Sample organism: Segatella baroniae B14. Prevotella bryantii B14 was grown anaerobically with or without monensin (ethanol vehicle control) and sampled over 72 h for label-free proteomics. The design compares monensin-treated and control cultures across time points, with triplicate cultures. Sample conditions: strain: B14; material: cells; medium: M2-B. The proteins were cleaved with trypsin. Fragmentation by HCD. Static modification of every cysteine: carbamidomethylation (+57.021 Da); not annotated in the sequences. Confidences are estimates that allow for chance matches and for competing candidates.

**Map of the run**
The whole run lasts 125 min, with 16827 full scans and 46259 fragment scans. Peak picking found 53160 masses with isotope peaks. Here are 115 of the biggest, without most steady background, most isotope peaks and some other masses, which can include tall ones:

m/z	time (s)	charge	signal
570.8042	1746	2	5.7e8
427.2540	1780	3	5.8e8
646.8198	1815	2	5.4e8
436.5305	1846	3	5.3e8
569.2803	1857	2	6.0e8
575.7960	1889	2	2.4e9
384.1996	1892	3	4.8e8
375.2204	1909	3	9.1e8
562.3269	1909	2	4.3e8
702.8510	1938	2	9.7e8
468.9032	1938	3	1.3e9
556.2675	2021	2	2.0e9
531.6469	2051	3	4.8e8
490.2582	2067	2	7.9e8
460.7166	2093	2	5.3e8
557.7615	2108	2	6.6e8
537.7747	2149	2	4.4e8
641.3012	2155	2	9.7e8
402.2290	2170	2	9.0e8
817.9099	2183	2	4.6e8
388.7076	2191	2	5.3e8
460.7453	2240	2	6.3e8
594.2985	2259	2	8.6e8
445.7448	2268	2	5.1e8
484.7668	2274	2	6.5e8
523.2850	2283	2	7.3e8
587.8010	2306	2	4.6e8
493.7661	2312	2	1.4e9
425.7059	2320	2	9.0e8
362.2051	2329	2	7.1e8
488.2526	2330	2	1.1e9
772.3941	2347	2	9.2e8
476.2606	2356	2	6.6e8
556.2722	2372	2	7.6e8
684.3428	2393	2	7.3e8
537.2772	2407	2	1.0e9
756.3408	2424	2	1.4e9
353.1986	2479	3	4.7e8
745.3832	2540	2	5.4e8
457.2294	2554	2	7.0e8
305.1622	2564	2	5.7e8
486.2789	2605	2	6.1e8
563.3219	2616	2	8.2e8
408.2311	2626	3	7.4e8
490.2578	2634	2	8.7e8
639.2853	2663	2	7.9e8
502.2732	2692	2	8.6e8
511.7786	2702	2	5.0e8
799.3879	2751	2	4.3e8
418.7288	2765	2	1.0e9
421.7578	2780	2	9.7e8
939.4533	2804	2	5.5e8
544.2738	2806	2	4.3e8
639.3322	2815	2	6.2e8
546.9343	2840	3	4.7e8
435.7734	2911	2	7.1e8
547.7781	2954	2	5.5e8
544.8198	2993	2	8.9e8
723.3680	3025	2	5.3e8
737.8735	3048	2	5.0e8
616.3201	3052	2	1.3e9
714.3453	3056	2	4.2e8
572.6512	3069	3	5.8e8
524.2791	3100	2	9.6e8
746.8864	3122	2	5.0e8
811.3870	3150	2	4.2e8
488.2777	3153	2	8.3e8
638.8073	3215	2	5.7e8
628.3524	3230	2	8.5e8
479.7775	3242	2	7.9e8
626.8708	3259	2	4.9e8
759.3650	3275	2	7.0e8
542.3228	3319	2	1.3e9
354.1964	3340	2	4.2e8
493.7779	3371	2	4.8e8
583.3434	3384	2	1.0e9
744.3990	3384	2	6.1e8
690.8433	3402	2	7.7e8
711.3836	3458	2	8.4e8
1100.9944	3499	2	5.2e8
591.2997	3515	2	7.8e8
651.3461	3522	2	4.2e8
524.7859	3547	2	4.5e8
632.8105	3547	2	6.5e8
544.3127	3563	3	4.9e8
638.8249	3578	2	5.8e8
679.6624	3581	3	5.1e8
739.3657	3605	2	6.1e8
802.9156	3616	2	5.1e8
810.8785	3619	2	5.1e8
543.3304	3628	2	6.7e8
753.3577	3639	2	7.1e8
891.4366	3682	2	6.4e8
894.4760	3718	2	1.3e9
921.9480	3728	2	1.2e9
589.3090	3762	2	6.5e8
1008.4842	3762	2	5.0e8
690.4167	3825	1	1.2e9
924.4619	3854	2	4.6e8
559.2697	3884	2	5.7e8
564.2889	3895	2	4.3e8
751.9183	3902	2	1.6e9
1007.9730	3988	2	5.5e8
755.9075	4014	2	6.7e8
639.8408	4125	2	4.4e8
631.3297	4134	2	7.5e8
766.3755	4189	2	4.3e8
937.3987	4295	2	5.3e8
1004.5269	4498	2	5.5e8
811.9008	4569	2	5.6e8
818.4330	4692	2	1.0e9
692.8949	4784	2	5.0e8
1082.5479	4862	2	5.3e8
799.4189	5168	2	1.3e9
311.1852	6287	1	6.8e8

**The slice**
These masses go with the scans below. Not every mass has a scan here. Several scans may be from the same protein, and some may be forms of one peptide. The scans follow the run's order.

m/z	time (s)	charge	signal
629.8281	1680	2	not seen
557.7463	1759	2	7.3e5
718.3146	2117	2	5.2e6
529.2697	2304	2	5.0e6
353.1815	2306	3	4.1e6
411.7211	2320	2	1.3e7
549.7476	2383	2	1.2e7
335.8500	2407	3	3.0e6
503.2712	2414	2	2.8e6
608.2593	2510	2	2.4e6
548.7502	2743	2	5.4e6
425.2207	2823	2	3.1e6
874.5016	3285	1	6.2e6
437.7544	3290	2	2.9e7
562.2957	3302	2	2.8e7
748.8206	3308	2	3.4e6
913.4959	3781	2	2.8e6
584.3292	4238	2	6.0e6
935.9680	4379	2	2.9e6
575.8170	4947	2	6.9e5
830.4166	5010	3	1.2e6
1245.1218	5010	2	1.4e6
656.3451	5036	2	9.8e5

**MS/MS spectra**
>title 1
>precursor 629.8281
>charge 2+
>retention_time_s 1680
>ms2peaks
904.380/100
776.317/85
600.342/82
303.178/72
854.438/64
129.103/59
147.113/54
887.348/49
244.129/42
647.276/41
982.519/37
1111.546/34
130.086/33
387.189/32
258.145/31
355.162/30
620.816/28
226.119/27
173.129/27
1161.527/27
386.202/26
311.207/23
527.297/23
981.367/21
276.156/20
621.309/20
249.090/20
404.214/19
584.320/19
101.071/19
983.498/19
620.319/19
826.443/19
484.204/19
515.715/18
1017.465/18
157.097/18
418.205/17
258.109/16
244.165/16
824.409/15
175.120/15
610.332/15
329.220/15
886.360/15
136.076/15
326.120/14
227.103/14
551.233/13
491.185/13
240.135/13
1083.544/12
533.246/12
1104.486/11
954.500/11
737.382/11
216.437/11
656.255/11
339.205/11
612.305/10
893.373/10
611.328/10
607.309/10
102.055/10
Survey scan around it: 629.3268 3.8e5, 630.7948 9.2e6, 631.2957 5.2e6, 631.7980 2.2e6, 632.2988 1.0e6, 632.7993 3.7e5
Possible identities:
1) RGEALTPEQEK isolated at M+1 [99%]
Protein: S-adenosylmethionine:tRNA ribosyltransferase-isomerase (queA, D8DWL4, Segatella baroniae)
Marked peaks: [(101.071, "imm(Q)"), (102.055, "imm(E)"), (129.103, "y1-H2O+"), (130.086, "y1-NH3+"), (147.113, "y1+"), (258.109, "int. GEA"), (258.145, "y2-H2O+"), (276.156, "y2+"), (355.162, "int. PEQ"), (386.202, "y3-H2O+"), (387.189, "y3-NH3+"), (404.214, "y3+"), (484.204, "int. PEQE"), (527.297, "b5+"), (610.332, "b6-H2O+"), (612.305, "y5-H2O+"), (620.319, "precursor-H2O++"), (620.816, "precursor-NH3++"), (826.443, "y7-H2O+"), (854.438, "b8+"), (1083.544, "y10-H2O+"), (1111.546, "b10+")]

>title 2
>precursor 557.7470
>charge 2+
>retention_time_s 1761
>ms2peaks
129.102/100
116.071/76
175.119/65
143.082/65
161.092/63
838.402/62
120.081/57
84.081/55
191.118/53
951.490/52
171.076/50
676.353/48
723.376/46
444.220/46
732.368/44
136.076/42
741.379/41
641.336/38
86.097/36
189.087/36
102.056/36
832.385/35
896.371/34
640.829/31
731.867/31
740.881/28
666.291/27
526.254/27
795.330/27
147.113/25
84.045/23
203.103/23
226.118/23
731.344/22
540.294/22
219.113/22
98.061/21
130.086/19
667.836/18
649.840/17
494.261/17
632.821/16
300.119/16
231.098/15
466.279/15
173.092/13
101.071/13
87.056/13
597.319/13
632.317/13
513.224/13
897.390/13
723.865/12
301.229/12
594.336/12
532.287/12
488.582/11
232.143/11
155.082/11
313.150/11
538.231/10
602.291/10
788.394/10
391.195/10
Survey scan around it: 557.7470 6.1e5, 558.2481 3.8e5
Possible identities:
1) AFTEQM(+15.99)TDR [99%]
Protein: Putative lipoprotein (PBR_0087, D8DXQ4, Segatella baroniae)
Marked peaks: [(84.045, "imm(E-H2O)"), (101.071, "imm(Q)"), (102.056, "imm(E)"), (120.081, "imm(F)"), (175.119, "y1+"), (191.118, "a2+"), (219.113, "b2+"), (391.195, "y3+"), (513.224, "y8-H2O++"), (538.231, "y4+"), (602.291, "y5-CH4SO+"), (666.291, "y5+"), (795.330, "y6+"), (832.385, "y7-CH4SO+"), (896.371, "y7+")]
Probably mixed in: STEASNKLDEQYKR (3+), giving b2+ 189.087, y3+ 466.279, y4+ 594.336, y5+ 723.376, y6+ 838.402, y7+ 951.490

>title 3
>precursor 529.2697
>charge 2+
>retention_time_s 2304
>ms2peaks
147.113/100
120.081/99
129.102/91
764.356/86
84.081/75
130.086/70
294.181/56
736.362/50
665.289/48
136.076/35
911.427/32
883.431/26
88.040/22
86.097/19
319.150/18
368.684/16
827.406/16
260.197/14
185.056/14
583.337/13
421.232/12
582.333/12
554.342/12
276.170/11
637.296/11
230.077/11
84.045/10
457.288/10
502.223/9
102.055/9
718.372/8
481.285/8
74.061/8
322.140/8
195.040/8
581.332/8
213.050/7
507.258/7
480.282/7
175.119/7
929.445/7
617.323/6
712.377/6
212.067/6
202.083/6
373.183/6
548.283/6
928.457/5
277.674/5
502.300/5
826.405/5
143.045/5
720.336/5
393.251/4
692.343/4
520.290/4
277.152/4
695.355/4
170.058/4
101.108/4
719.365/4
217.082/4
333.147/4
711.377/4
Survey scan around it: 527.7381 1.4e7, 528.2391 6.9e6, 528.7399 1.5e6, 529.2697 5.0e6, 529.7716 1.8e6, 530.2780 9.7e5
Possible identities:
1) TDREYVFK [99%]
Protein: Putative lipoprotein (PBR_0087, D8DXQ4, Segatella baroniae)
Marked peaks: [(74.061, "a1+"), (84.045, "imm(E-H2O)"), (84.081, "imm(K-NH3)"), (88.040, "imm(D)"), (101.108, "imm(K)"), (102.055, "imm(E)"), (120.081, "imm(F)"), (129.102, "y1-H2O+"), (130.086, "y1-NH3+"), (136.076, "imm(Y)"), (147.113, "y1+"), (217.082, "b2+"), (276.170, "y2-H2O+"), (277.152, "y2-NH3+"), (294.181, "y2+"), (333.147, "b5++"), (373.183, "b3+"), (393.251, "y3+"), (421.232, "y6++"), (502.223, "b4+"), (548.283, "int. REYV"), (637.296, "a5+"), (665.289, "b5+"), (736.362, "a6+"), (764.356, "b6+"), (883.431, "a7+"), (911.427, "b7+")]

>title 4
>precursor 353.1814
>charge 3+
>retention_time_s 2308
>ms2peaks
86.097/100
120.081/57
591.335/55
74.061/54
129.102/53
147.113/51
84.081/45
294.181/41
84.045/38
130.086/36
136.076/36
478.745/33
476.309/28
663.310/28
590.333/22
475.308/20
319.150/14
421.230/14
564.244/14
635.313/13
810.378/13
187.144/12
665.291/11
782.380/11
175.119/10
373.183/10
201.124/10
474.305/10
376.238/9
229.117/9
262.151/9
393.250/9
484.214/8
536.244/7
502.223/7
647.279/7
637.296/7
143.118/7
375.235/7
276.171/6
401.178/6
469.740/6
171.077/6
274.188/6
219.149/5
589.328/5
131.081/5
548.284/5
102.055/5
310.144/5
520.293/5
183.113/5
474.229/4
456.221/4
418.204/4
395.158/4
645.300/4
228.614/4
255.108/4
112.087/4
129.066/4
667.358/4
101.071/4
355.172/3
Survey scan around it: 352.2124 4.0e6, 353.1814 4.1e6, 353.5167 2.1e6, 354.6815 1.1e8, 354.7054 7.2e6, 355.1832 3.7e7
Same neutral mass as scan 3, in a different charge state and at about the same time. The peaks in common include scan 3's b3+, b4+, b5+, y1+, y2+, y3+ and y6++.
Possible identities:
1) TDREYVFK [99%]
Protein: Putative lipoprotein (PBR_0087, D8DXQ4, Segatella baroniae)
Marked peaks: [(74.061, "y1++"), (84.045, "imm(E-H2O)"), (84.081, "imm(K-NH3)"), (102.055, "imm(E)"), (112.087, "imm(R-NH3)"), (120.081, "imm(F)"), (129.102, "y1-H2O+"), (130.086, "y1-NH3+"), (136.076, "imm(Y)"), (147.113, "y1+"), (276.171, "y2-H2O+"), (294.181, "y2+"), (355.172, "b3-H2O+"), (373.183, "b3+"), (393.250, "y3+"), (401.178, "int. DRE"), (421.230, "y6++"), (456.221, "b7++"), (469.740, "y7-H2O++"), (474.229, "a4+"), (478.745, "y7++"), (484.214, "b4-H2O+"), (502.223, "b4+"), (548.284, "int. REYV"), (564.244, "int. DREY"), (637.296, "a5+"), (647.279, "b5-H2O+"), (665.291, "b5+")]

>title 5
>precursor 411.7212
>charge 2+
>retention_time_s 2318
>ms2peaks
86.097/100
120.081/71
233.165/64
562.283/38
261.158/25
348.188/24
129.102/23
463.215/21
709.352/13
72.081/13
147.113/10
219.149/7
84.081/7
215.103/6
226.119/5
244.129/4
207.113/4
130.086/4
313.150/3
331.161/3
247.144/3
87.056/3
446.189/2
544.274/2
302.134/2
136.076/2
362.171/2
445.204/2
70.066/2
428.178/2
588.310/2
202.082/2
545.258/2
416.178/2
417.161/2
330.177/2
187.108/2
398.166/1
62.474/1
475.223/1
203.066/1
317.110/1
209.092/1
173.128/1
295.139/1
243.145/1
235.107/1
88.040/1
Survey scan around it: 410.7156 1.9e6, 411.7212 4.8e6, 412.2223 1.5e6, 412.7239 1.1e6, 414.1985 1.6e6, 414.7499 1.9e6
Possible identities:
1) LFVDSNK [99%]
Protein: Putative lipoprotein (PBR_0087, D8DXQ4, Segatella baroniae)
Marked peaks: [(72.081, "imm(V)"), (84.081, "imm(K-NH3)"), (86.097, "imm(L/I)"), (87.056, "imm(N)"), (88.040, "imm(D)"), (120.081, "imm(F)"), (129.102, "y1-H2O+"), (130.086, "y1-NH3+"), (147.113, "y1+"), (187.108, "int. VD-CO"), (202.082, "int. SN"), (203.066, "int. DS"), (215.103, "int. VD"), (219.149, "int. FV-CO"), (233.165, "a2+"), (243.145, "y2-H2O+"), (244.129, "y2-NH3+"), (247.144, "int. FV"), (261.158, "b2+"), (302.134, "int. VDS"), (317.110, "int. DSN"), (330.177, "y3-H2O+"), (331.161, "y3-NH3+"), (348.188, "y3+"), (362.171, "int. FVD"), (416.178, "int. VDSN"), (445.204, "y4-H2O+"), (446.189, "y4-NH3+"), (463.215, "y4+"), (544.274, "b5-H2O+"), (545.258, "y5-NH3+"), (562.283, "b5+"), (709.352, "y6+")]

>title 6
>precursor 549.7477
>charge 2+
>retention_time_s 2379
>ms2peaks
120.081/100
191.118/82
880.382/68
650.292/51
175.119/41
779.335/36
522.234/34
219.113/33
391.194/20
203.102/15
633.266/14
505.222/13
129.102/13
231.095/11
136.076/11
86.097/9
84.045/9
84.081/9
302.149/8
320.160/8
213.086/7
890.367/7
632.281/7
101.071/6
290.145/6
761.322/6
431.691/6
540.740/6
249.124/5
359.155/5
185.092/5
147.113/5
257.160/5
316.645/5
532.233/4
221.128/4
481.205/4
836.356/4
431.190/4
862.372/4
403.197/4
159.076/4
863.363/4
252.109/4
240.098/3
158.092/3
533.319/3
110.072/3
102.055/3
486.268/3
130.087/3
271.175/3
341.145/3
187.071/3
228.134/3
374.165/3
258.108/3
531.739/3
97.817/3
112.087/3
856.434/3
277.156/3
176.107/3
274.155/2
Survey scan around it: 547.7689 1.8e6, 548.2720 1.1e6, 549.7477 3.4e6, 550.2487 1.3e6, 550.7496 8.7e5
Against scan 2, this peptide measures about 16.00 Da lighter. Recurring here: that scan's b2+, y1+ and y3+. Shifted by that mass: that scan's y4+ to 522.234, y5+ to 650.292, y6+ to 779.335, y7+ to 880.382.
Possible identities:
1) AFTEQMTDR [99%]
Protein: Putative lipoprotein (PBR_0087, D8DXQ4, Segatella baroniae)
Marked peaks: [(84.045, "imm(E-H2O)"), (101.071, "imm(Q)"), (102.055, "imm(E)"), (112.087, "imm(R-NH3)"), (120.081, "imm(F)"), (158.092, "y1-NH3+"), (175.119, "y1+"), (191.118, "a2+"), (219.113, "b2+"), (221.128, "int. FT-CO"), (240.098, "int. EQ-H2O"), (249.124, "int. FT"), (258.108, "int. EQ"), (290.145, "y2+"), (302.149, "b3-H2O+"), (316.645, "y5-H2O++"), (320.160, "b3+"), (341.145, "int. TEQ-H2O"), (359.155, "int. TEQ"), (374.165, "y3-NH3+"), (391.194, "y3+"), (431.190, "b4-H2O+"), (431.691, "y7-H2O++"), (505.222, "y8-H2O++"), (522.234, "y4+"), (540.740, "precursor-H2O++"), (632.281, "y5-H2O+"), (633.266, "y5-NH3+"), (650.292, "y5+"), (761.322, "y6-H2O+"), (779.335, "y6+"), (862.372, "y7-H2O+"), (863.363, "y7-NH3+"), (880.382, "y7+")]

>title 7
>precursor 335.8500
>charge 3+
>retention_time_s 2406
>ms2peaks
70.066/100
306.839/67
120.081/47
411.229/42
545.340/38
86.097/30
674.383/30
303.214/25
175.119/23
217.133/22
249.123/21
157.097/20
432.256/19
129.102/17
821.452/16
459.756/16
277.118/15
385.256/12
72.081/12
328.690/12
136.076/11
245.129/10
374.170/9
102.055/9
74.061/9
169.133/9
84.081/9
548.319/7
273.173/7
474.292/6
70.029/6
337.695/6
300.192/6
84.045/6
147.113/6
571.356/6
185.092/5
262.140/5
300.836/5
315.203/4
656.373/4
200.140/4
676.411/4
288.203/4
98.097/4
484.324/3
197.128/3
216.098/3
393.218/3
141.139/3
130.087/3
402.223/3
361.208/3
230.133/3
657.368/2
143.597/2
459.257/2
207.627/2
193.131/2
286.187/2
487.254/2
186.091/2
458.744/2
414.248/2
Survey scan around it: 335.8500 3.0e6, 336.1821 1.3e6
Possible identities:
1) SPFEIEKR [99%]
Protein: Putative lipoprotein (PBR_0087, D8DXQ4, Segatella baroniae)
Marked peaks: [(70.066, "imm(P)"), (84.045, "imm(E-H2O)"), (84.081, "imm(K-NH3)"), (86.097, "imm(L/I)"), (102.055, "imm(E)"), (120.081, "imm(F)"), (143.597, "y2-NH3++"), (157.097, "a2+"), (175.119, "y1+"), (185.092, "b2+"), (207.627, "y3-H2O++"), (217.133, "int. PF-CO"), (245.129, "int. PF"), (249.123, "int. FE-CO"), (273.173, "y4++"), (277.118, "int. FE"), (286.187, "y2-NH3+"), (303.214, "y2+"), (306.839, "y7+++"), (328.690, "y5-H2O++"), (337.695, "y5++"), (374.170, "int. PFE"), (402.223, "y6-H2O++"), (411.229, "y6++"), (414.248, "y3-H2O+"), (432.256, "y3+"), (459.756, "y7++"), (487.254, "int. PFEI"), (545.340, "y4+"), (656.373, "y5-H2O+"), (674.383, "y5+"), (821.452, "y6+")]

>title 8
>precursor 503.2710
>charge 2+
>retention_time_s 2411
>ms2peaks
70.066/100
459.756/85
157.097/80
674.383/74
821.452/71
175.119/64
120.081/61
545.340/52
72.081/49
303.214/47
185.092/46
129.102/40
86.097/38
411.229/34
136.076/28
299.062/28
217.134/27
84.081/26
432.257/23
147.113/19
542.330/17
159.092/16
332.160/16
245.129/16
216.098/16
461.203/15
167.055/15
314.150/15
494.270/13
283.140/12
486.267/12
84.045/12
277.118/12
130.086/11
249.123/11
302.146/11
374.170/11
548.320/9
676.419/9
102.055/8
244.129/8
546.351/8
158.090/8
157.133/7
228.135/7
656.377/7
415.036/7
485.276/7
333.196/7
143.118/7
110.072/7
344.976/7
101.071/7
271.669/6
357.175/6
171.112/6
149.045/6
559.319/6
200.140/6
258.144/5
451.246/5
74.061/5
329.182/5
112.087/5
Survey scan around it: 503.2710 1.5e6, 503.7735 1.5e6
The same neutral mass as scan 7, in a different charge state and at about the same time. The peaks in common include scan 7's y1+, y2+, y3+, y4+, y5+, y6+, y6++ and y7++.
Possible identities:
1) SPFEIEKR [99%]
Protein: Putative lipoprotein (PBR_0087, D8DXQ4, Segatella baroniae)
Marked peaks: [(70.066, "imm(P)"), (84.045, "imm(E-H2O)"), (84.081, "imm(K-NH3)"), (86.097, "imm(L/I)"), (102.055, "imm(E)"), (112.087, "imm(R-NH3)"), (120.081, "imm(F)"), (157.097, "a2+"), (158.090, "y1-NH3+"), (175.119, "y1+"), (185.092, "b2+"), (217.134, "int. PF-CO"), (245.129, "int. PF"), (249.123, "int. FE-CO"), (258.144, "int. EK"), (277.118, "int. FE"), (303.214, "y2+"), (314.150, "b3-H2O+"), (329.182, "y5-NH3++"), (332.160, "b3+"), (374.170, "int. PFE"), (411.229, "y6++"), (432.257, "y3+"), (451.246, "y7-NH3++"), (459.756, "y7++"), (461.203, "b4+"), (494.270, "precursor-H2O++"), (545.340, "y4+"), (656.377, "y5-H2O+"), (674.383, "y5+"), (821.452, "y6+")]

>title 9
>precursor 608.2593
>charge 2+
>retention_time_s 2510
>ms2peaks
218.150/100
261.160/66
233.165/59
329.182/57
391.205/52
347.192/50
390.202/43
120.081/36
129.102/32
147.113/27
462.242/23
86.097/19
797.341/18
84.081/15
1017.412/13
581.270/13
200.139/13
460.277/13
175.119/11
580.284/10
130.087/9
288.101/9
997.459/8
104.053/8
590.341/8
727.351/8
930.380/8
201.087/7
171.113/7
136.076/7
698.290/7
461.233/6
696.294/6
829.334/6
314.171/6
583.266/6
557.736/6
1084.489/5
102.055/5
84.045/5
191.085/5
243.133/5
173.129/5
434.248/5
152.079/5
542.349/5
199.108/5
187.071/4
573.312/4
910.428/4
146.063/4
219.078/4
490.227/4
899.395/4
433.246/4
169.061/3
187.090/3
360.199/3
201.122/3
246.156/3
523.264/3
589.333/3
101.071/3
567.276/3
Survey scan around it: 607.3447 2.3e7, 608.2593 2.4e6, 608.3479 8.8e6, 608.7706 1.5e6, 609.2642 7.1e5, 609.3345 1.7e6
Possible identities:
1) TPSTMDNMYR [90%]
Protein: Xanthine phosphoribosyltransferase (xpt, D8DV53, Segatella baroniae)
Marked peaks: [(104.053, "imm(M)"), (136.076, "imm(Y)"), (171.113, "a2+"), (175.119, "y1+"), (199.108, "b2+"), (557.736, "y9++"), (583.266, "y4+"), (698.290, "y5+"), (829.334, "y6+"), (930.380, "y7+"), (1017.412, "y8+")]
Probably mixed in: MSSITDYQDR (2+), giving b2+ 219.078, y4+ 581.270, y5+ 696.294, y6+ 797.341, y7+ 910.428, y8+ 997.459, y9+ 1084.489

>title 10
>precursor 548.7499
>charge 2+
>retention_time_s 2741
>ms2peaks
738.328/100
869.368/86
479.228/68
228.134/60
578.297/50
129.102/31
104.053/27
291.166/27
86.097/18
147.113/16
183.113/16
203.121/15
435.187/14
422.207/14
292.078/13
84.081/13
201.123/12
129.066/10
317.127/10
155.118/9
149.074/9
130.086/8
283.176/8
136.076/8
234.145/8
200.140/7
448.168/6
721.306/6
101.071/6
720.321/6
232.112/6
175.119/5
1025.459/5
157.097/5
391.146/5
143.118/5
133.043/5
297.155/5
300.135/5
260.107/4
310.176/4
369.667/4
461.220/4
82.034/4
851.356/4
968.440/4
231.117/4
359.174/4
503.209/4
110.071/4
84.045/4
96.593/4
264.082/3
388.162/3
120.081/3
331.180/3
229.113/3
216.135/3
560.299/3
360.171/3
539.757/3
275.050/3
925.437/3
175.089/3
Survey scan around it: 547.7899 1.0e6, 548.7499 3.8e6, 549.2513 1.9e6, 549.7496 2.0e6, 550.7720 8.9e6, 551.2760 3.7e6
Possible identities:
1) AGVMCVGMGSK [99%]
Protein: Keto-hydroxyglutarate-aldolase/keto-deoxy-phosphogluconate aldolase (PBR_1315, D8DWQ9, Segatella baroniae)
Marked peaks: [(84.081, "imm(K-NH3)"), (101.071, "a2+"), (104.053, "imm(M)"), (129.066, "b2+"), (129.102, "y1-H2O+"), (130.086, "y1-NH3+"), (133.043, "imm(C(cam))"), (147.113, "y1+"), (157.097, "int. GV"), (200.140, "a3+"), (203.121, "int. VM-CO"), (216.135, "y2-H2O+"), (228.134, "b3+"), (231.117, "int. VM"), (232.112, "int. CV-CO"), (234.145, "y2+"), (260.107, "int. CV"), (264.082, "int. MC-CO"), (291.166, "y3+"), (292.078, "int. MC"), (317.127, "int. CVG"), (331.180, "a4+"), (359.174, "b4+"), (369.667, "y7++"), (391.146, "int. VMC"), (422.207, "y4+"), (435.187, "y8++"), (448.168, "int. GVMC"), (461.220, "y5-H2O+"), (479.228, "y5+"), (578.297, "y6+"), (720.321, "y7-H2O+"), (721.306, "y7-NH3+"), (738.328, "y7+"), (851.356, "y8-H2O+"), (869.368, "y8+"), (968.440, "y9+"), (1025.459, "y10+")]

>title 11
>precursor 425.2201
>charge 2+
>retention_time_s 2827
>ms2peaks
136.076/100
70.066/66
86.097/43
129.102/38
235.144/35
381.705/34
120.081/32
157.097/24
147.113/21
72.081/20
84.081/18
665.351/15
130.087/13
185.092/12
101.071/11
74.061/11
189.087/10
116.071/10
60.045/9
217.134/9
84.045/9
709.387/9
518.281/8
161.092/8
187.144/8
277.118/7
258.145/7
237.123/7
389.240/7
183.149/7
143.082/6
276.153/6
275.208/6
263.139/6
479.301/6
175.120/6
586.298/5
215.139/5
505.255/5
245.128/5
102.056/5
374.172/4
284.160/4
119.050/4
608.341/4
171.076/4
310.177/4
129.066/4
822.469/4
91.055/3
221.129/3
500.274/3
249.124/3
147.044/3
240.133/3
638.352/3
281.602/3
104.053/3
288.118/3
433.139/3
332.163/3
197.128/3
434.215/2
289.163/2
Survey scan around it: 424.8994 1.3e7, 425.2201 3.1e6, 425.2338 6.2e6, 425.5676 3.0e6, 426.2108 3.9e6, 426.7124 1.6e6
Relative to scan 8, the neutral mass is about 156.10 Da lighter. Recurring here: that scan's b2+ and b3+. Moved by the same mass: that scan's y2+ to 147.113 (y1+ here), y3+ to 276.153 (y2+ here), y4+ to 389.240 (y3+ here), y5+ to 518.281 (y4+ here), y6+ to 665.351 (y5+ here).
Possible identities:
1) SPFEIEK [99%]
Protein: Putative lipoprotein (PBR_0087, D8DXQ4, Segatella baroniae)
Marked peaks: [(60.045, "a1+"), (70.066, "imm(P)"), (84.045, "imm(E-H2O)"), (84.081, "imm(K-NH3)"), (86.097, "imm(L/I)"), (102.056, "imm(E)"), (120.081, "imm(F)"), (129.102, "y1-H2O+"), (130.087, "y1-NH3+"), (147.113, "y1+"), (157.097, "a2+"), (185.092, "b2+"), (217.134, "int. PF-CO"), (245.128, "int. PF"), (249.124, "int. FE-CO"), (258.145, "y2-H2O+"), (276.153, "y2+"), (277.118, "int. FE"), (332.163, "b3+"), (374.172, "int. PFE"), (381.705, "y6++"), (389.240, "y3+"), (500.274, "y4-H2O+"), (518.281, "y4+"), (665.351, "y5+")]
Probably mixed in: YVSTLTEGFKK (3+), giving b2+ 263.139, y2+ 275.208, y4+ 479.301, y5+ 608.341, y6+ 709.387, y7+ 822.469

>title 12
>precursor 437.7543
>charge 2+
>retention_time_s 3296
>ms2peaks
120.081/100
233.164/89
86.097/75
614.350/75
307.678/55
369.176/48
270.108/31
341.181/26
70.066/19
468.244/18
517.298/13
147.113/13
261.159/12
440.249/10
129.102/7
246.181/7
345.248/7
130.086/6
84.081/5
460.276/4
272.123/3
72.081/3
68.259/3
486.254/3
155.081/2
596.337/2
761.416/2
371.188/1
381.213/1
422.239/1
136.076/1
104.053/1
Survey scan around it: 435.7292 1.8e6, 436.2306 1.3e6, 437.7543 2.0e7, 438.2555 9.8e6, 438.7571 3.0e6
Possible identities:
1) LFPGDVVK [99%]
Protein: Keto-hydroxyglutarate-aldolase/keto-deoxy-phosphogluconate aldolase (PBR_1315, D8DWQ9, Segatella baroniae)
Marked peaks: [(70.066, "imm(P)"), (72.081, "imm(V)"), (84.081, "imm(K-NH3)"), (86.097, "imm(L/I)"), (120.081, "imm(F)"), (129.102, "y1-H2O+"), (130.086, "y1-NH3+"), (147.113, "y1+"), (155.081, "int. PG"), (233.164, "a2+"), (246.181, "y2+"), (261.159, "b2+"), (270.108, "int. PGD"), (272.123, "int. GDV"), (307.678, "y6++"), (345.248, "y3+"), (369.176, "int. PGDV"), (381.213, "y7++"), (460.276, "y4+"), (468.244, "int. PGDVV"), (517.298, "y5+"), (596.337, "y6-H2O+"), (614.350, "y6+"), (761.416, "y7+")]

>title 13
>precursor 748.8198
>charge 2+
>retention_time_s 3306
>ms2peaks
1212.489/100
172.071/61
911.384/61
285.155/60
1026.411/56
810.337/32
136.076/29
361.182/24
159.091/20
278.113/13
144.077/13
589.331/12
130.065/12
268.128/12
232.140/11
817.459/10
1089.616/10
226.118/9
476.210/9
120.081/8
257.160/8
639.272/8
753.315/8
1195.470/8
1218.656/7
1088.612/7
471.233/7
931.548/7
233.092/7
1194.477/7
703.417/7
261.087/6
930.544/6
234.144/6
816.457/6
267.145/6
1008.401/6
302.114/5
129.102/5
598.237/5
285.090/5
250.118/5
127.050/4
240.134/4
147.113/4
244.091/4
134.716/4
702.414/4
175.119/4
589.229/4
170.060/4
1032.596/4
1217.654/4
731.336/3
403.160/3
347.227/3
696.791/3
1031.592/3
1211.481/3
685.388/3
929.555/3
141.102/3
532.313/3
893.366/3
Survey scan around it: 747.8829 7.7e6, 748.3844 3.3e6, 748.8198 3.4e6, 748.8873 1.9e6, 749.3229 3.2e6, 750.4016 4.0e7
Possible identities:
1) NGIWDTGNYDEGR [99%]
Protein: Putative lipoprotein (PBR_0087, D8DXQ4, Segatella baroniae)
Marked peaks: [(136.076, "imm(Y)"), (144.077, "a2+"), (159.091, "imm(W)"), (172.071, "b2+"), (175.119, "y1+"), (232.140, "y2+"), (257.160, "a3+"), (267.145, "b3-H2O+"), (268.128, "b3-NH3+"), (285.155, "b3+"), (302.114, "int. WD"), (361.182, "y3+"), (403.160, "int. WDT"), (471.233, "b4+"), (476.210, "y4+"), (598.237, "y10-NH3++"), (639.272, "y5+"), (753.315, "y6+"), (810.337, "y7+"), (893.366, "y8-H2O+"), (911.384, "y8+"), (1008.401, "y9-H2O+"), (1026.411, "y9+"), (1194.477, "y10-H2O+"), (1195.470, "y10-NH3+"), (1212.489, "y10+")]
Probably mixed in: YNEGTLNIGGQLSK (2+), giving y1+ 147.113, y2+ 234.144, b2+ 278.113, y3+ 347.227, y6+ 589.331, y7+ 702.414, y8+ 816.457

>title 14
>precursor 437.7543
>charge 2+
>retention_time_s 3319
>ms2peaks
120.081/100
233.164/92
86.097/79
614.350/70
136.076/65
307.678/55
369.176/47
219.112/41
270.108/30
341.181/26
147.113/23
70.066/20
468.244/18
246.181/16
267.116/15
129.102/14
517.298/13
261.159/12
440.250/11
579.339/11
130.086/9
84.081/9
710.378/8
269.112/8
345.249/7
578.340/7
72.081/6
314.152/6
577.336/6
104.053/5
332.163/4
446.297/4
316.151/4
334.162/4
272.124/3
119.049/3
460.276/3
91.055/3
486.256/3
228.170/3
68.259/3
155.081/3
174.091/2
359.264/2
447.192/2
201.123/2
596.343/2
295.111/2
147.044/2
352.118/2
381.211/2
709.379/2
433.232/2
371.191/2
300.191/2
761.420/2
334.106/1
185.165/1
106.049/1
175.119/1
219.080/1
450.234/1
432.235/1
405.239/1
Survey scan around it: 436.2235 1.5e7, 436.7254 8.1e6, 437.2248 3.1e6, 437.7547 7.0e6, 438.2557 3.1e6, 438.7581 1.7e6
The same precursor as scan 12 and at about the same time. Shared peaks include scan 12's y2+, y3+, y4+, y5+, y6+, y6++, y7+ and y7++.
Possible identities:
1) LFPGDVVK [99%]
Protein: Keto-hydroxyglutarate-aldolase/keto-deoxy-phosphogluconate aldolase (PBR_1315, D8DWQ9, Segatella baroniae)
Marked peaks: [(70.066, "imm(P)"), (72.081, "imm(V)"), (84.081, "imm(K-NH3)"), (86.097, "imm(L/I)"), (120.081, "imm(F)"), (129.102, "y1-H2O+"), (130.086, "y1-NH3+"), (147.113, "y1+"), (155.081, "int. PG"), (228.170, "y2-H2O+"), (233.164, "a2+"), (246.181, "y2+"), (261.159, "b2+"), (270.108, "int. PGD"), (272.124, "int. GDV"), (307.678, "y6++"), (345.249, "y3+"), (369.176, "int. PGDV"), (371.191, "int. GDVV"), (381.211, "y7++"), (460.276, "y4+"), (468.244, "int. PGDVV"), (517.298, "y5+"), (596.343, "y6-H2O+"), (614.350, "y6+"), (761.420, "y7+")]

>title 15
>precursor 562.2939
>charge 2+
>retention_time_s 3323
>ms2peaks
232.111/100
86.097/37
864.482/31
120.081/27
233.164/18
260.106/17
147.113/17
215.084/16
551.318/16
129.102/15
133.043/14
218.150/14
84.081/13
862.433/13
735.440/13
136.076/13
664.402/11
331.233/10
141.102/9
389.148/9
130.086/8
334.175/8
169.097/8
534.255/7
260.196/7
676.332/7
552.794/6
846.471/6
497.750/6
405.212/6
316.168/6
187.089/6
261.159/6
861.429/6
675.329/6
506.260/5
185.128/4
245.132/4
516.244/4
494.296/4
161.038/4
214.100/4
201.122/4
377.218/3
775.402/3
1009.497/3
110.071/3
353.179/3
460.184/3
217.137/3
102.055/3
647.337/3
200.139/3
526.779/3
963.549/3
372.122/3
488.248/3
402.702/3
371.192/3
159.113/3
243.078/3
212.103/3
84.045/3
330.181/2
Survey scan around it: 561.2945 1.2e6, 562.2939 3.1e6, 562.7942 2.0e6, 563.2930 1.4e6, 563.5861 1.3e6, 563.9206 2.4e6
Possible identities:
1) CVEALGYIAK [99%]
Protein: Keto-hydroxyglutarate-aldolase/keto-deoxy-phosphogluconate aldolase (PBR_1315, D8DWQ9, Segatella baroniae)
Marked peaks: [(84.045, "imm(E-H2O)"), (84.081, "imm(K-NH3)"), (86.097, "imm(L/I)"), (102.055, "imm(E)"), (129.102, "y1-H2O+"), (130.086, "y1-NH3+"), (133.043, "a1+"), (136.076, "imm(Y)"), (147.113, "y1+"), (185.128, "int. AL"), (200.139, "y2-H2O+"), (201.122, "y2-NH3+"), (218.150, "y2+"), (232.111, "a2+"), (260.106, "b2+"), (331.233, "y3+"), (334.175, "int. LGY"), (371.192, "int. EALG"), (389.148, "b3+"), (405.212, "int. ALGY"), (460.184, "b4+"), (494.296, "y4+"), (551.318, "y5+"), (664.402, "y6+"), (735.440, "y7+"), (846.471, "y8-H2O+"), (864.482, "y8+"), (963.549, "y9+")]

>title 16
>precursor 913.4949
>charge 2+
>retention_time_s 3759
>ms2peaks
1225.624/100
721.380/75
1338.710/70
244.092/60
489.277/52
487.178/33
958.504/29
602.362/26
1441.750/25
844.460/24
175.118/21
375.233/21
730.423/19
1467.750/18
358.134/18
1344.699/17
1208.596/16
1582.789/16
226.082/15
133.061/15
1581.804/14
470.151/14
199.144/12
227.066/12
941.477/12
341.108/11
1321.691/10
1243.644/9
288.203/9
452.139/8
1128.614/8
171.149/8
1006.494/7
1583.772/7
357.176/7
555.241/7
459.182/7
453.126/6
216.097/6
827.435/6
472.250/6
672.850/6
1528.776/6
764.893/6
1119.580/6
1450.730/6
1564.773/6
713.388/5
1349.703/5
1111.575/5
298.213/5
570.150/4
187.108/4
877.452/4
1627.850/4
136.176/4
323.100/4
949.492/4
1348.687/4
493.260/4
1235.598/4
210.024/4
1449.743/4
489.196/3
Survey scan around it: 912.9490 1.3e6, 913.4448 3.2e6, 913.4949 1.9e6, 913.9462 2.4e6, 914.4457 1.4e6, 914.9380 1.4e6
Possible identities:
1) VVVSPPQLEAAEITSTGK [90%]
Protein: Putative lipoprotein (PBR_0087, D8DXQ4, Segatella baroniae)
Marked peaks: [(171.149, "a2+"), (187.108, "y2-NH3+"), (199.144, "b2+"), (298.213, "b3+"), (493.260, "y5+"), (672.850, "y13++"), (721.380, "y14++"), (764.893, "y15++"), (877.452, "y9+"), (1006.494, "y10+"), (1119.580, "y11+"), (1344.699, "y13+"), (1441.750, "y14+"), (1528.776, "y15+"), (1627.850, "y16+")]

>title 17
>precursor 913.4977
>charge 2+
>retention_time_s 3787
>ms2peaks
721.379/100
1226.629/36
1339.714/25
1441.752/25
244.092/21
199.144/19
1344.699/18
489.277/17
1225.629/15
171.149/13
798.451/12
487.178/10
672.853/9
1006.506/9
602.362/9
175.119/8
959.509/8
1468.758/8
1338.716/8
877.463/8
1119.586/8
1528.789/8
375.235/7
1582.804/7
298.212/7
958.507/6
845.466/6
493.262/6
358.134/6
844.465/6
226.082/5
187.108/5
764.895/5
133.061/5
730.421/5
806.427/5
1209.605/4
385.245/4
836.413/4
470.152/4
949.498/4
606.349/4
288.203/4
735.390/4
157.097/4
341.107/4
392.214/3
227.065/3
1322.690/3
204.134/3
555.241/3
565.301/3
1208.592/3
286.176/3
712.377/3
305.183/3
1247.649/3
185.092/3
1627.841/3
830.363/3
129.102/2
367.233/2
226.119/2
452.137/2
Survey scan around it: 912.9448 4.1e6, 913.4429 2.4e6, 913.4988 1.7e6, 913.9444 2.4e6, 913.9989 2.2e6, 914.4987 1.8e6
Same precursor as scan 16 and at about the same time. Recurring here: that scan's y11+, y13+, y13++, y14+, y14++, y15+, y15++ and y16+.
Possible identities:
1) VVVSPPQLEAAEITSTGK [99%]
Protein: Putative lipoprotein (PBR_0087, D8DXQ4, Segatella baroniae)
Marked peaks: [(129.102, "y1-H2O+"), (157.097, "int. SP-CO"), (171.149, "a2+"), (185.092, "int. SP"), (187.108, "y2-NH3+"), (199.144, "b2+"), (204.134, "y2+"), (226.119, "int. PQ"), (286.176, "int. VVS"), (298.212, "b3+"), (305.183, "y3+"), (367.233, "b4-H2O+"), (385.245, "b4+"), (392.214, "y4+"), (493.262, "y5+"), (565.301, "int. PPQLE"), (606.349, "y6+"), (672.853, "y13++"), (712.377, "y14-H2O++"), (721.379, "y14++"), (735.390, "y7+"), (764.895, "y15++"), (806.427, "y8+"), (877.463, "y9+"), (1006.506, "y10+"), (1119.586, "y11+"), (1247.649, "y12+"), (1344.699, "y13+"), (1441.752, "y14+"), (1528.789, "y15+"), (1627.841, "y16+")]

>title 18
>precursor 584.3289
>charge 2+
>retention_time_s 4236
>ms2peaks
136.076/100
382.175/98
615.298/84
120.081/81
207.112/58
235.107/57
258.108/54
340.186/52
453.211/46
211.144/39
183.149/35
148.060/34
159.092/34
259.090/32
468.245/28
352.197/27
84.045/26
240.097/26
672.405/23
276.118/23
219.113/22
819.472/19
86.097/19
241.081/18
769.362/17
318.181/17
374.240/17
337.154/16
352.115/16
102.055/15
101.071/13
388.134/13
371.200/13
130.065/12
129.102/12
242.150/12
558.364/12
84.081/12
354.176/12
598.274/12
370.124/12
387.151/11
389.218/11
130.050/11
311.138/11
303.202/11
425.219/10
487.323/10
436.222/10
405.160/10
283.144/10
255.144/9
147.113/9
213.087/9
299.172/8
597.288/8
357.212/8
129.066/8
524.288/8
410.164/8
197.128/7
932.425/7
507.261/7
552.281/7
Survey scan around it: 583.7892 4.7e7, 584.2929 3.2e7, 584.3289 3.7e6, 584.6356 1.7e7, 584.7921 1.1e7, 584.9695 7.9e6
Possible identities:
1) QLGLQYIPHV [90%]
Protein: Putative lipoprotein (PBR_0087, D8DXQ4, Segatella baroniae)
Marked peaks: [(84.045, "imm(Q-NH3)"), (86.097, "imm(L/I)"), (101.071, "a1+"), (136.076, "imm(Y)"), (242.150, "b2+"), (255.144, "y2+"), (299.172, "b3+"), (352.197, "y3+")]
Probably mixed in: KAGNPDWYFNALAGVK (3+), giving y1+ 147.113, y3+ 303.202, y4+ 374.240, y5+ 487.323, y6+ 558.364, y7+ 672.405, b7+ 769.362, y8+ 819.472, b8+ 932.425

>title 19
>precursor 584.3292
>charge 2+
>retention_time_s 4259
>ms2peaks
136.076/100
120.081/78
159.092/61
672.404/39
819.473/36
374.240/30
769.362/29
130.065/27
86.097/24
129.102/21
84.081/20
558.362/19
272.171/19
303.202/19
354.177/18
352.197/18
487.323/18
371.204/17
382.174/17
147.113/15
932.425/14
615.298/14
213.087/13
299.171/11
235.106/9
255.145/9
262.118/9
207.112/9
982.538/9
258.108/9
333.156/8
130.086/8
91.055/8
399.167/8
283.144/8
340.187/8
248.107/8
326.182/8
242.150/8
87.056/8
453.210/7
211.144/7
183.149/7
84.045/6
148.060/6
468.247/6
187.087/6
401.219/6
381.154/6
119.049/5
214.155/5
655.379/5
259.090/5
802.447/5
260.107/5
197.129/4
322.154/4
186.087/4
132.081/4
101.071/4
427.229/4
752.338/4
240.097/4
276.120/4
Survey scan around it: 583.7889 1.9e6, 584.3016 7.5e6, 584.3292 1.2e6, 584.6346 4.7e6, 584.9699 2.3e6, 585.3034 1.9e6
The same precursor as scan 18 and at about the same time. The peaks in common include scan 18's b2+, b3+, y2+ and y3+.
Possible identities:
1) QLGLQYIPHV [90%]
Protein: Putative lipoprotein (PBR_0087, D8DXQ4, Segatella baroniae)
Marked peaks: [(84.045, "imm(Q-NH3)"), (86.097, "imm(L/I)"), (101.071, "a1+"), (136.076, "imm(Y)"), (214.155, "a2+"), (242.150, "b2+"), (255.145, "y2+"), (299.171, "b3+"), (352.197, "y3+")]
Probably mixed in: KAGNPDWYFNALAGVK (3+), giving y1+ 147.113, y3+ 303.202, b4+ 371.204, y4+ 374.240, y5+ 487.323, y6+ 558.362, y7+ 672.404, b7+ 769.362, y8+ 819.473, b8+ 932.425, y9+ 982.538

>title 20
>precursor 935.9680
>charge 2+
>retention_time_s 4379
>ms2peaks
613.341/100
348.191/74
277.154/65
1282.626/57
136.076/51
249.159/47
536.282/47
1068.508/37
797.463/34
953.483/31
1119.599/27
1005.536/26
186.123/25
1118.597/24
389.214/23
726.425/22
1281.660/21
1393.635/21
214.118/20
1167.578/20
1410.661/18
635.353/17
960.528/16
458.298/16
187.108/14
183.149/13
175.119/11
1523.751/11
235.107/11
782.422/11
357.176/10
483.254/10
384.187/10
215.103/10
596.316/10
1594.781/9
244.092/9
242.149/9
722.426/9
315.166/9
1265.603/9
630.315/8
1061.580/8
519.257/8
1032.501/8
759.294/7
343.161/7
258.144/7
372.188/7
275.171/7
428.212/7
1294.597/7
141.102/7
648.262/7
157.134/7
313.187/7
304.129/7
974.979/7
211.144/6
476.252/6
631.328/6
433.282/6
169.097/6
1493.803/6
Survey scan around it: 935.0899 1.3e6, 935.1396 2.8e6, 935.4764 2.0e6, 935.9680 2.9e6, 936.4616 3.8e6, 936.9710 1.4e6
Possible identities:
1) IYALQDVDGNFVFNQK [99%]
Protein: Putative lipoprotein (PBR_0087, D8DXQ4, Segatella baroniae)
Marked peaks: [(136.076, "imm(Y)"), (187.108, "int. DV-CO"), (215.103, "int. DV"), (235.107, "int. YA"), (242.149, "int. LQ"), (244.092, "int. QD"), (249.159, "a2+"), (258.144, "y2-NH3+"), (275.171, "y2+"), (277.154, "b2+"), (313.187, "int. ALQ"), (343.161, "int. QDV"), (348.191, "b3+"), (357.176, "int. LQD"), (372.188, "y3-NH3+"), (389.214, "y3+"), (428.212, "int. ALQD"), (476.252, "int. YALQ"), (519.257, "y4-NH3+"), (536.282, "y4+"), (635.353, "y5+"), (782.422, "y6+"), (953.483, "y8+"), (1068.508, "y9+"), (1167.578, "y10+"), (1393.635, "y12-NH3+"), (1410.661, "y12+"), (1523.751, "y13+"), (1594.781, "y14+")]

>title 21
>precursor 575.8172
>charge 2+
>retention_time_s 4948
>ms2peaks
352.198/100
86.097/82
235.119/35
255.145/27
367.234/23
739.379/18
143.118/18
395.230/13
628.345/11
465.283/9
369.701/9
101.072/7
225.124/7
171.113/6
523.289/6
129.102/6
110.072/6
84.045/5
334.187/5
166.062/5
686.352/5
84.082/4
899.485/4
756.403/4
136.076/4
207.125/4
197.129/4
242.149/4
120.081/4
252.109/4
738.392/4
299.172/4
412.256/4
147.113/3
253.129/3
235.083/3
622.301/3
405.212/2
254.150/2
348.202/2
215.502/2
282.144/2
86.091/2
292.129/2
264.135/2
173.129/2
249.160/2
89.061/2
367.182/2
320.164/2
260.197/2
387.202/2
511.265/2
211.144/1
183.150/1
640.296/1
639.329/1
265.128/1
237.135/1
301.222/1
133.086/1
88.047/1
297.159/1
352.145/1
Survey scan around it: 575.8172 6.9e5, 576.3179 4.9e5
Against scan 18, this peptide measures about 17.02 Da lighter. The peaks in common include that scan's y2+ and y3+. Moved by the same mass: that scan's b2+ to 225.124, b3+ to 282.144.
Possible identities:
1) (-17.03)-QLGLQYIPHV [99%]
Protein: Putative lipoprotein (PBR_0087, D8DXQ4, Segatella baroniae)
Marked peaks: [(84.045, "a1+"), (86.097, "imm(L/I)"), (101.072, "imm(Q)"), (110.072, "imm(H)"), (136.076, "imm(Y)"), (143.118, "int. LG-CO"), (171.113, "int. LG"), (183.150, "int. IP-CO"), (197.129, "a2+"), (207.125, "int. PH-CO"), (211.144, "int. IP"), (225.124, "b2+"), (235.119, "int. PH"), (237.135, "y2-H2O+"), (242.149, "int. LQ"), (254.150, "a3+"), (255.145, "y2+"), (264.135, "b3-H2O+"), (282.144, "b3+"), (292.129, "int. QY"), (299.172, "int. GLQ"), (334.187, "y3-H2O+"), (348.202, "int. IPH"), (352.198, "y3+"), (367.234, "a4+"), (395.230, "b4+"), (405.212, "int. LQY"), (412.256, "int. LGLQ"), (465.283, "y4+"), (511.265, "int. YIPH"), (523.289, "b5+"), (628.345, "y5+"), (686.352, "b6+"), (739.379, "y6-NH3+"), (756.403, "y6+")]

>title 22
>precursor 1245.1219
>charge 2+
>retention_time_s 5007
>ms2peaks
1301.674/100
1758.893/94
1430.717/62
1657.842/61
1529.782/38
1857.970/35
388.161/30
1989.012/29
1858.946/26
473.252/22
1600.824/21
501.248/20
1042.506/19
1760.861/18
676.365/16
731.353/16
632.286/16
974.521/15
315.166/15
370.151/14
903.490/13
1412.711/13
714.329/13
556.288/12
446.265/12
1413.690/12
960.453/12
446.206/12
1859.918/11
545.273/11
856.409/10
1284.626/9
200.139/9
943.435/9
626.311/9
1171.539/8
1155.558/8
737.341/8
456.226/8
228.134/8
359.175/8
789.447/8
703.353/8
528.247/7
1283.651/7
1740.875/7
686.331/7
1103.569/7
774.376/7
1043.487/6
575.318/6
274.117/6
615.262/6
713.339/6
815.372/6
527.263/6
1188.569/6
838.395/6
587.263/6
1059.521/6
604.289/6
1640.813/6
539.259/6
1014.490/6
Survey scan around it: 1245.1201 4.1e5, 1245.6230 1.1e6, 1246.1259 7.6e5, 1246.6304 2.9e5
Possible identities:
1) WSNIMVTGAVEPTEANLTEWIK [99%]
Protein: Keto-hydroxyglutarate-aldolase/keto-deoxy-phosphogluconate aldolase (PBR_1315, D8DWQ9, Segatella baroniae)
Marked peaks: [(200.139, "int. NI-CO"), (228.134, "int. NI"), (274.117, "b2+"), (315.166, "int. SNI"), (359.175, "int. NIM"), (370.151, "b3-H2O+"), (388.161, "b3+"), (446.206, "int. SNIM"), (473.252, "a4+"), (501.248, "b4+"), (575.318, "y4+"), (604.289, "a5+"), (615.262, "b5-NH3+"), (626.311, "int. PTEANL"), (632.286, "b5+"), (676.365, "y5+"), (713.339, "b6-H2O+"), (714.329, "b6-NH3+"), (731.353, "b6+"), (789.447, "y6+"), (815.372, "b7-NH3+"), (903.490, "y7+"), (943.435, "b9-NH3+"), (960.453, "b9+"), (974.521, "y8+"), (1042.506, "b10-NH3+"), (1059.521, "b10+"), (1103.569, "y9+"), (1171.539, "b11-NH3+"), (1188.569, "b11+"), (1283.651, "y11-H2O+"), (1284.626, "y11-NH3+"), (1301.674, "y11+"), (1412.711, "y12-H2O+"), (1413.690, "y12-NH3+"), (1430.717, "y12+"), (1529.782, "y13+"), (1600.824, "y14+"), (1640.813, "y15-NH3+"), (1657.842, "y15+"), (1740.875, "y16-H2O+"), (1758.893, "y16+"), (1857.970, "y17+"), (1989.012, "y18+")]

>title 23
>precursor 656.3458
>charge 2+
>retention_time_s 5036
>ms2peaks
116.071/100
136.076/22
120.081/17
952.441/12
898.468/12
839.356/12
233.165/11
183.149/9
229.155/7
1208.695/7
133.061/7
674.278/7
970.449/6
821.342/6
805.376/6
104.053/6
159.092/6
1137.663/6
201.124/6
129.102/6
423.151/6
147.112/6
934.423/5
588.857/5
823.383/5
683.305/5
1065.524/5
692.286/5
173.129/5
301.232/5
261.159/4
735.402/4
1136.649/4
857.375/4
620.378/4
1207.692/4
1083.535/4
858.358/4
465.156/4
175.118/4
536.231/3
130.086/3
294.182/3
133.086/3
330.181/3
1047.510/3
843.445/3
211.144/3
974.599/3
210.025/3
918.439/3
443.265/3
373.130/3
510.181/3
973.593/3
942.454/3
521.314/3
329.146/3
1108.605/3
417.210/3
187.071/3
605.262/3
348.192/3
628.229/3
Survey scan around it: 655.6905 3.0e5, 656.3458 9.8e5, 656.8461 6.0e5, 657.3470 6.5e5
Possible identities:
1) FLSYGDSSLLIP [99%]
Protein: S-adenosylmethionine:tRNA ribosyltransferase-isomerase (queA, D8DWL4, Segatella baroniae)
Marked peaks: [(116.071, "y1+"), (120.081, "imm(F)"), (136.076, "imm(Y)"), (173.129, "int. LS-CO"), (201.124, "int. LS"), (211.144, "y2-H2O+"), (229.155, "y2+"), (233.165, "a2+"), (261.159, "b2+"), (330.181, "b3-H2O+"), (348.192, "b3+"), (423.151, "int. SYGD"), (683.305, "b6+"), (839.356, "b8-H2O+"), (857.375, "b8+"), (942.454, "a9+"), (952.441, "b9-H2O+"), (970.449, "b9+"), (1065.524, "b10-H2O+"), (1083.535, "b10+")]

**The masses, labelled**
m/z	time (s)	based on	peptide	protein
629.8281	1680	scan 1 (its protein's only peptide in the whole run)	RGEALTPEQEK isolated at M+1	queA (rests on one peptide)
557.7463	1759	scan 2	AFTEQM(+15.99)TDR	Putative lipoprotein (D8DXQ4)
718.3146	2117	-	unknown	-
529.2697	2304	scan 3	TDREYVFK	Putative lipoprotein (D8DXQ4)
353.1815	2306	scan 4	TDREYVFK	Putative lipoprotein (D8DXQ4)
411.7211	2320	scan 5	LFVDSNK	Putative lipoprotein (D8DXQ4)
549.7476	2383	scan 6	AFTEQMTDR	Putative lipoprotein (D8DXQ4)
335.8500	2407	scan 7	SPFEIEKR	Putative lipoprotein (D8DXQ4)
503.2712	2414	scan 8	SPFEIEKR	Putative lipoprotein (D8DXQ4)
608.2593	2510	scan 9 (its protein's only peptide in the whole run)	TPSTMDNMYR	xpt (rests on one peptide)
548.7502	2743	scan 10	AGVMCVGMGSK	Keto-hydroxyglutarate-aldolase/keto-deoxy-phosphogluconate aldolase (D8DWQ9)
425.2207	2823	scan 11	SPFEIEK	Putative lipoprotein (D8DXQ4)
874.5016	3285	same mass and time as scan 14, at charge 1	LFPGDVVK	Keto-hydroxyglutarate-aldolase/keto-deoxy-phosphogluconate aldolase (D8DWQ9)
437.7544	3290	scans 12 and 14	LFPGDVVK	Keto-hydroxyglutarate-aldolase/keto-deoxy-phosphogluconate aldolase (D8DWQ9)
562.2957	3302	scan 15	CVEALGYIAK	Keto-hydroxyglutarate-aldolase/keto-deoxy-phosphogluconate aldolase (D8DWQ9)
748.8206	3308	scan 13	NGIWDTGNYDEGR	Putative lipoprotein (D8DXQ4)
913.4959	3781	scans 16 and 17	VVVSPPQLEAAEITSTGK	Putative lipoprotein (D8DXQ4)
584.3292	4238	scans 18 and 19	QLGLQYIPHV	Putative lipoprotein (D8DXQ4)
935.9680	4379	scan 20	IYALQDVDGNFVFNQK	Putative lipoprotein (D8DXQ4)
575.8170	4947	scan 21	(-17.03)-QLGLQYIPHV	Putative lipoprotein (D8DXQ4)
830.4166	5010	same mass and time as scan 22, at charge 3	WSNIMVTGAVEPTEANLTEWIK	Keto-hydroxyglutarate-aldolase/keto-deoxy-phosphogluconate aldolase (D8DWQ9)
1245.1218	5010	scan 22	WSNIMVTGAVEPTEANLTEWIK	Keto-hydroxyglutarate-aldolase/keto-deoxy-phosphogluconate aldolase (D8DWQ9)
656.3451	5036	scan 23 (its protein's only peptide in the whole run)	FLSYGDSSLLIP	queA (rests on one peptide)

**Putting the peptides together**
- Scans 1 and 23: 2 peptides of S-adenosylmethionine:tRNA ribosyltransferase-isomerase (queA, D8DWL4, Segatella baroniae). These scans cover residues 140-150 and 413-424 of its 424 residues.
- Scans 2, 3, 4, 5, 6, 7, 8, 11, 13, 16, 17, 18, 19, 20 and 21: 9 peptides of Putative lipoprotein (PBR_0087, D8DXQ4, Segatella baroniae). These scans cover residues 72-89, 198-213, 264-272, 448-463, 555-574 and 634-643 of its 643 residues.
- Scans 10, 12, 14, 15 and 22: 4 peptides of Keto-hydroxyglutarate-aldolase/keto-deoxy-phosphogluconate aldolase (PBR_1315, D8DWQ9, Segatella baroniae). These scans cover residues 160-200 and 211-220 of its 223 residues.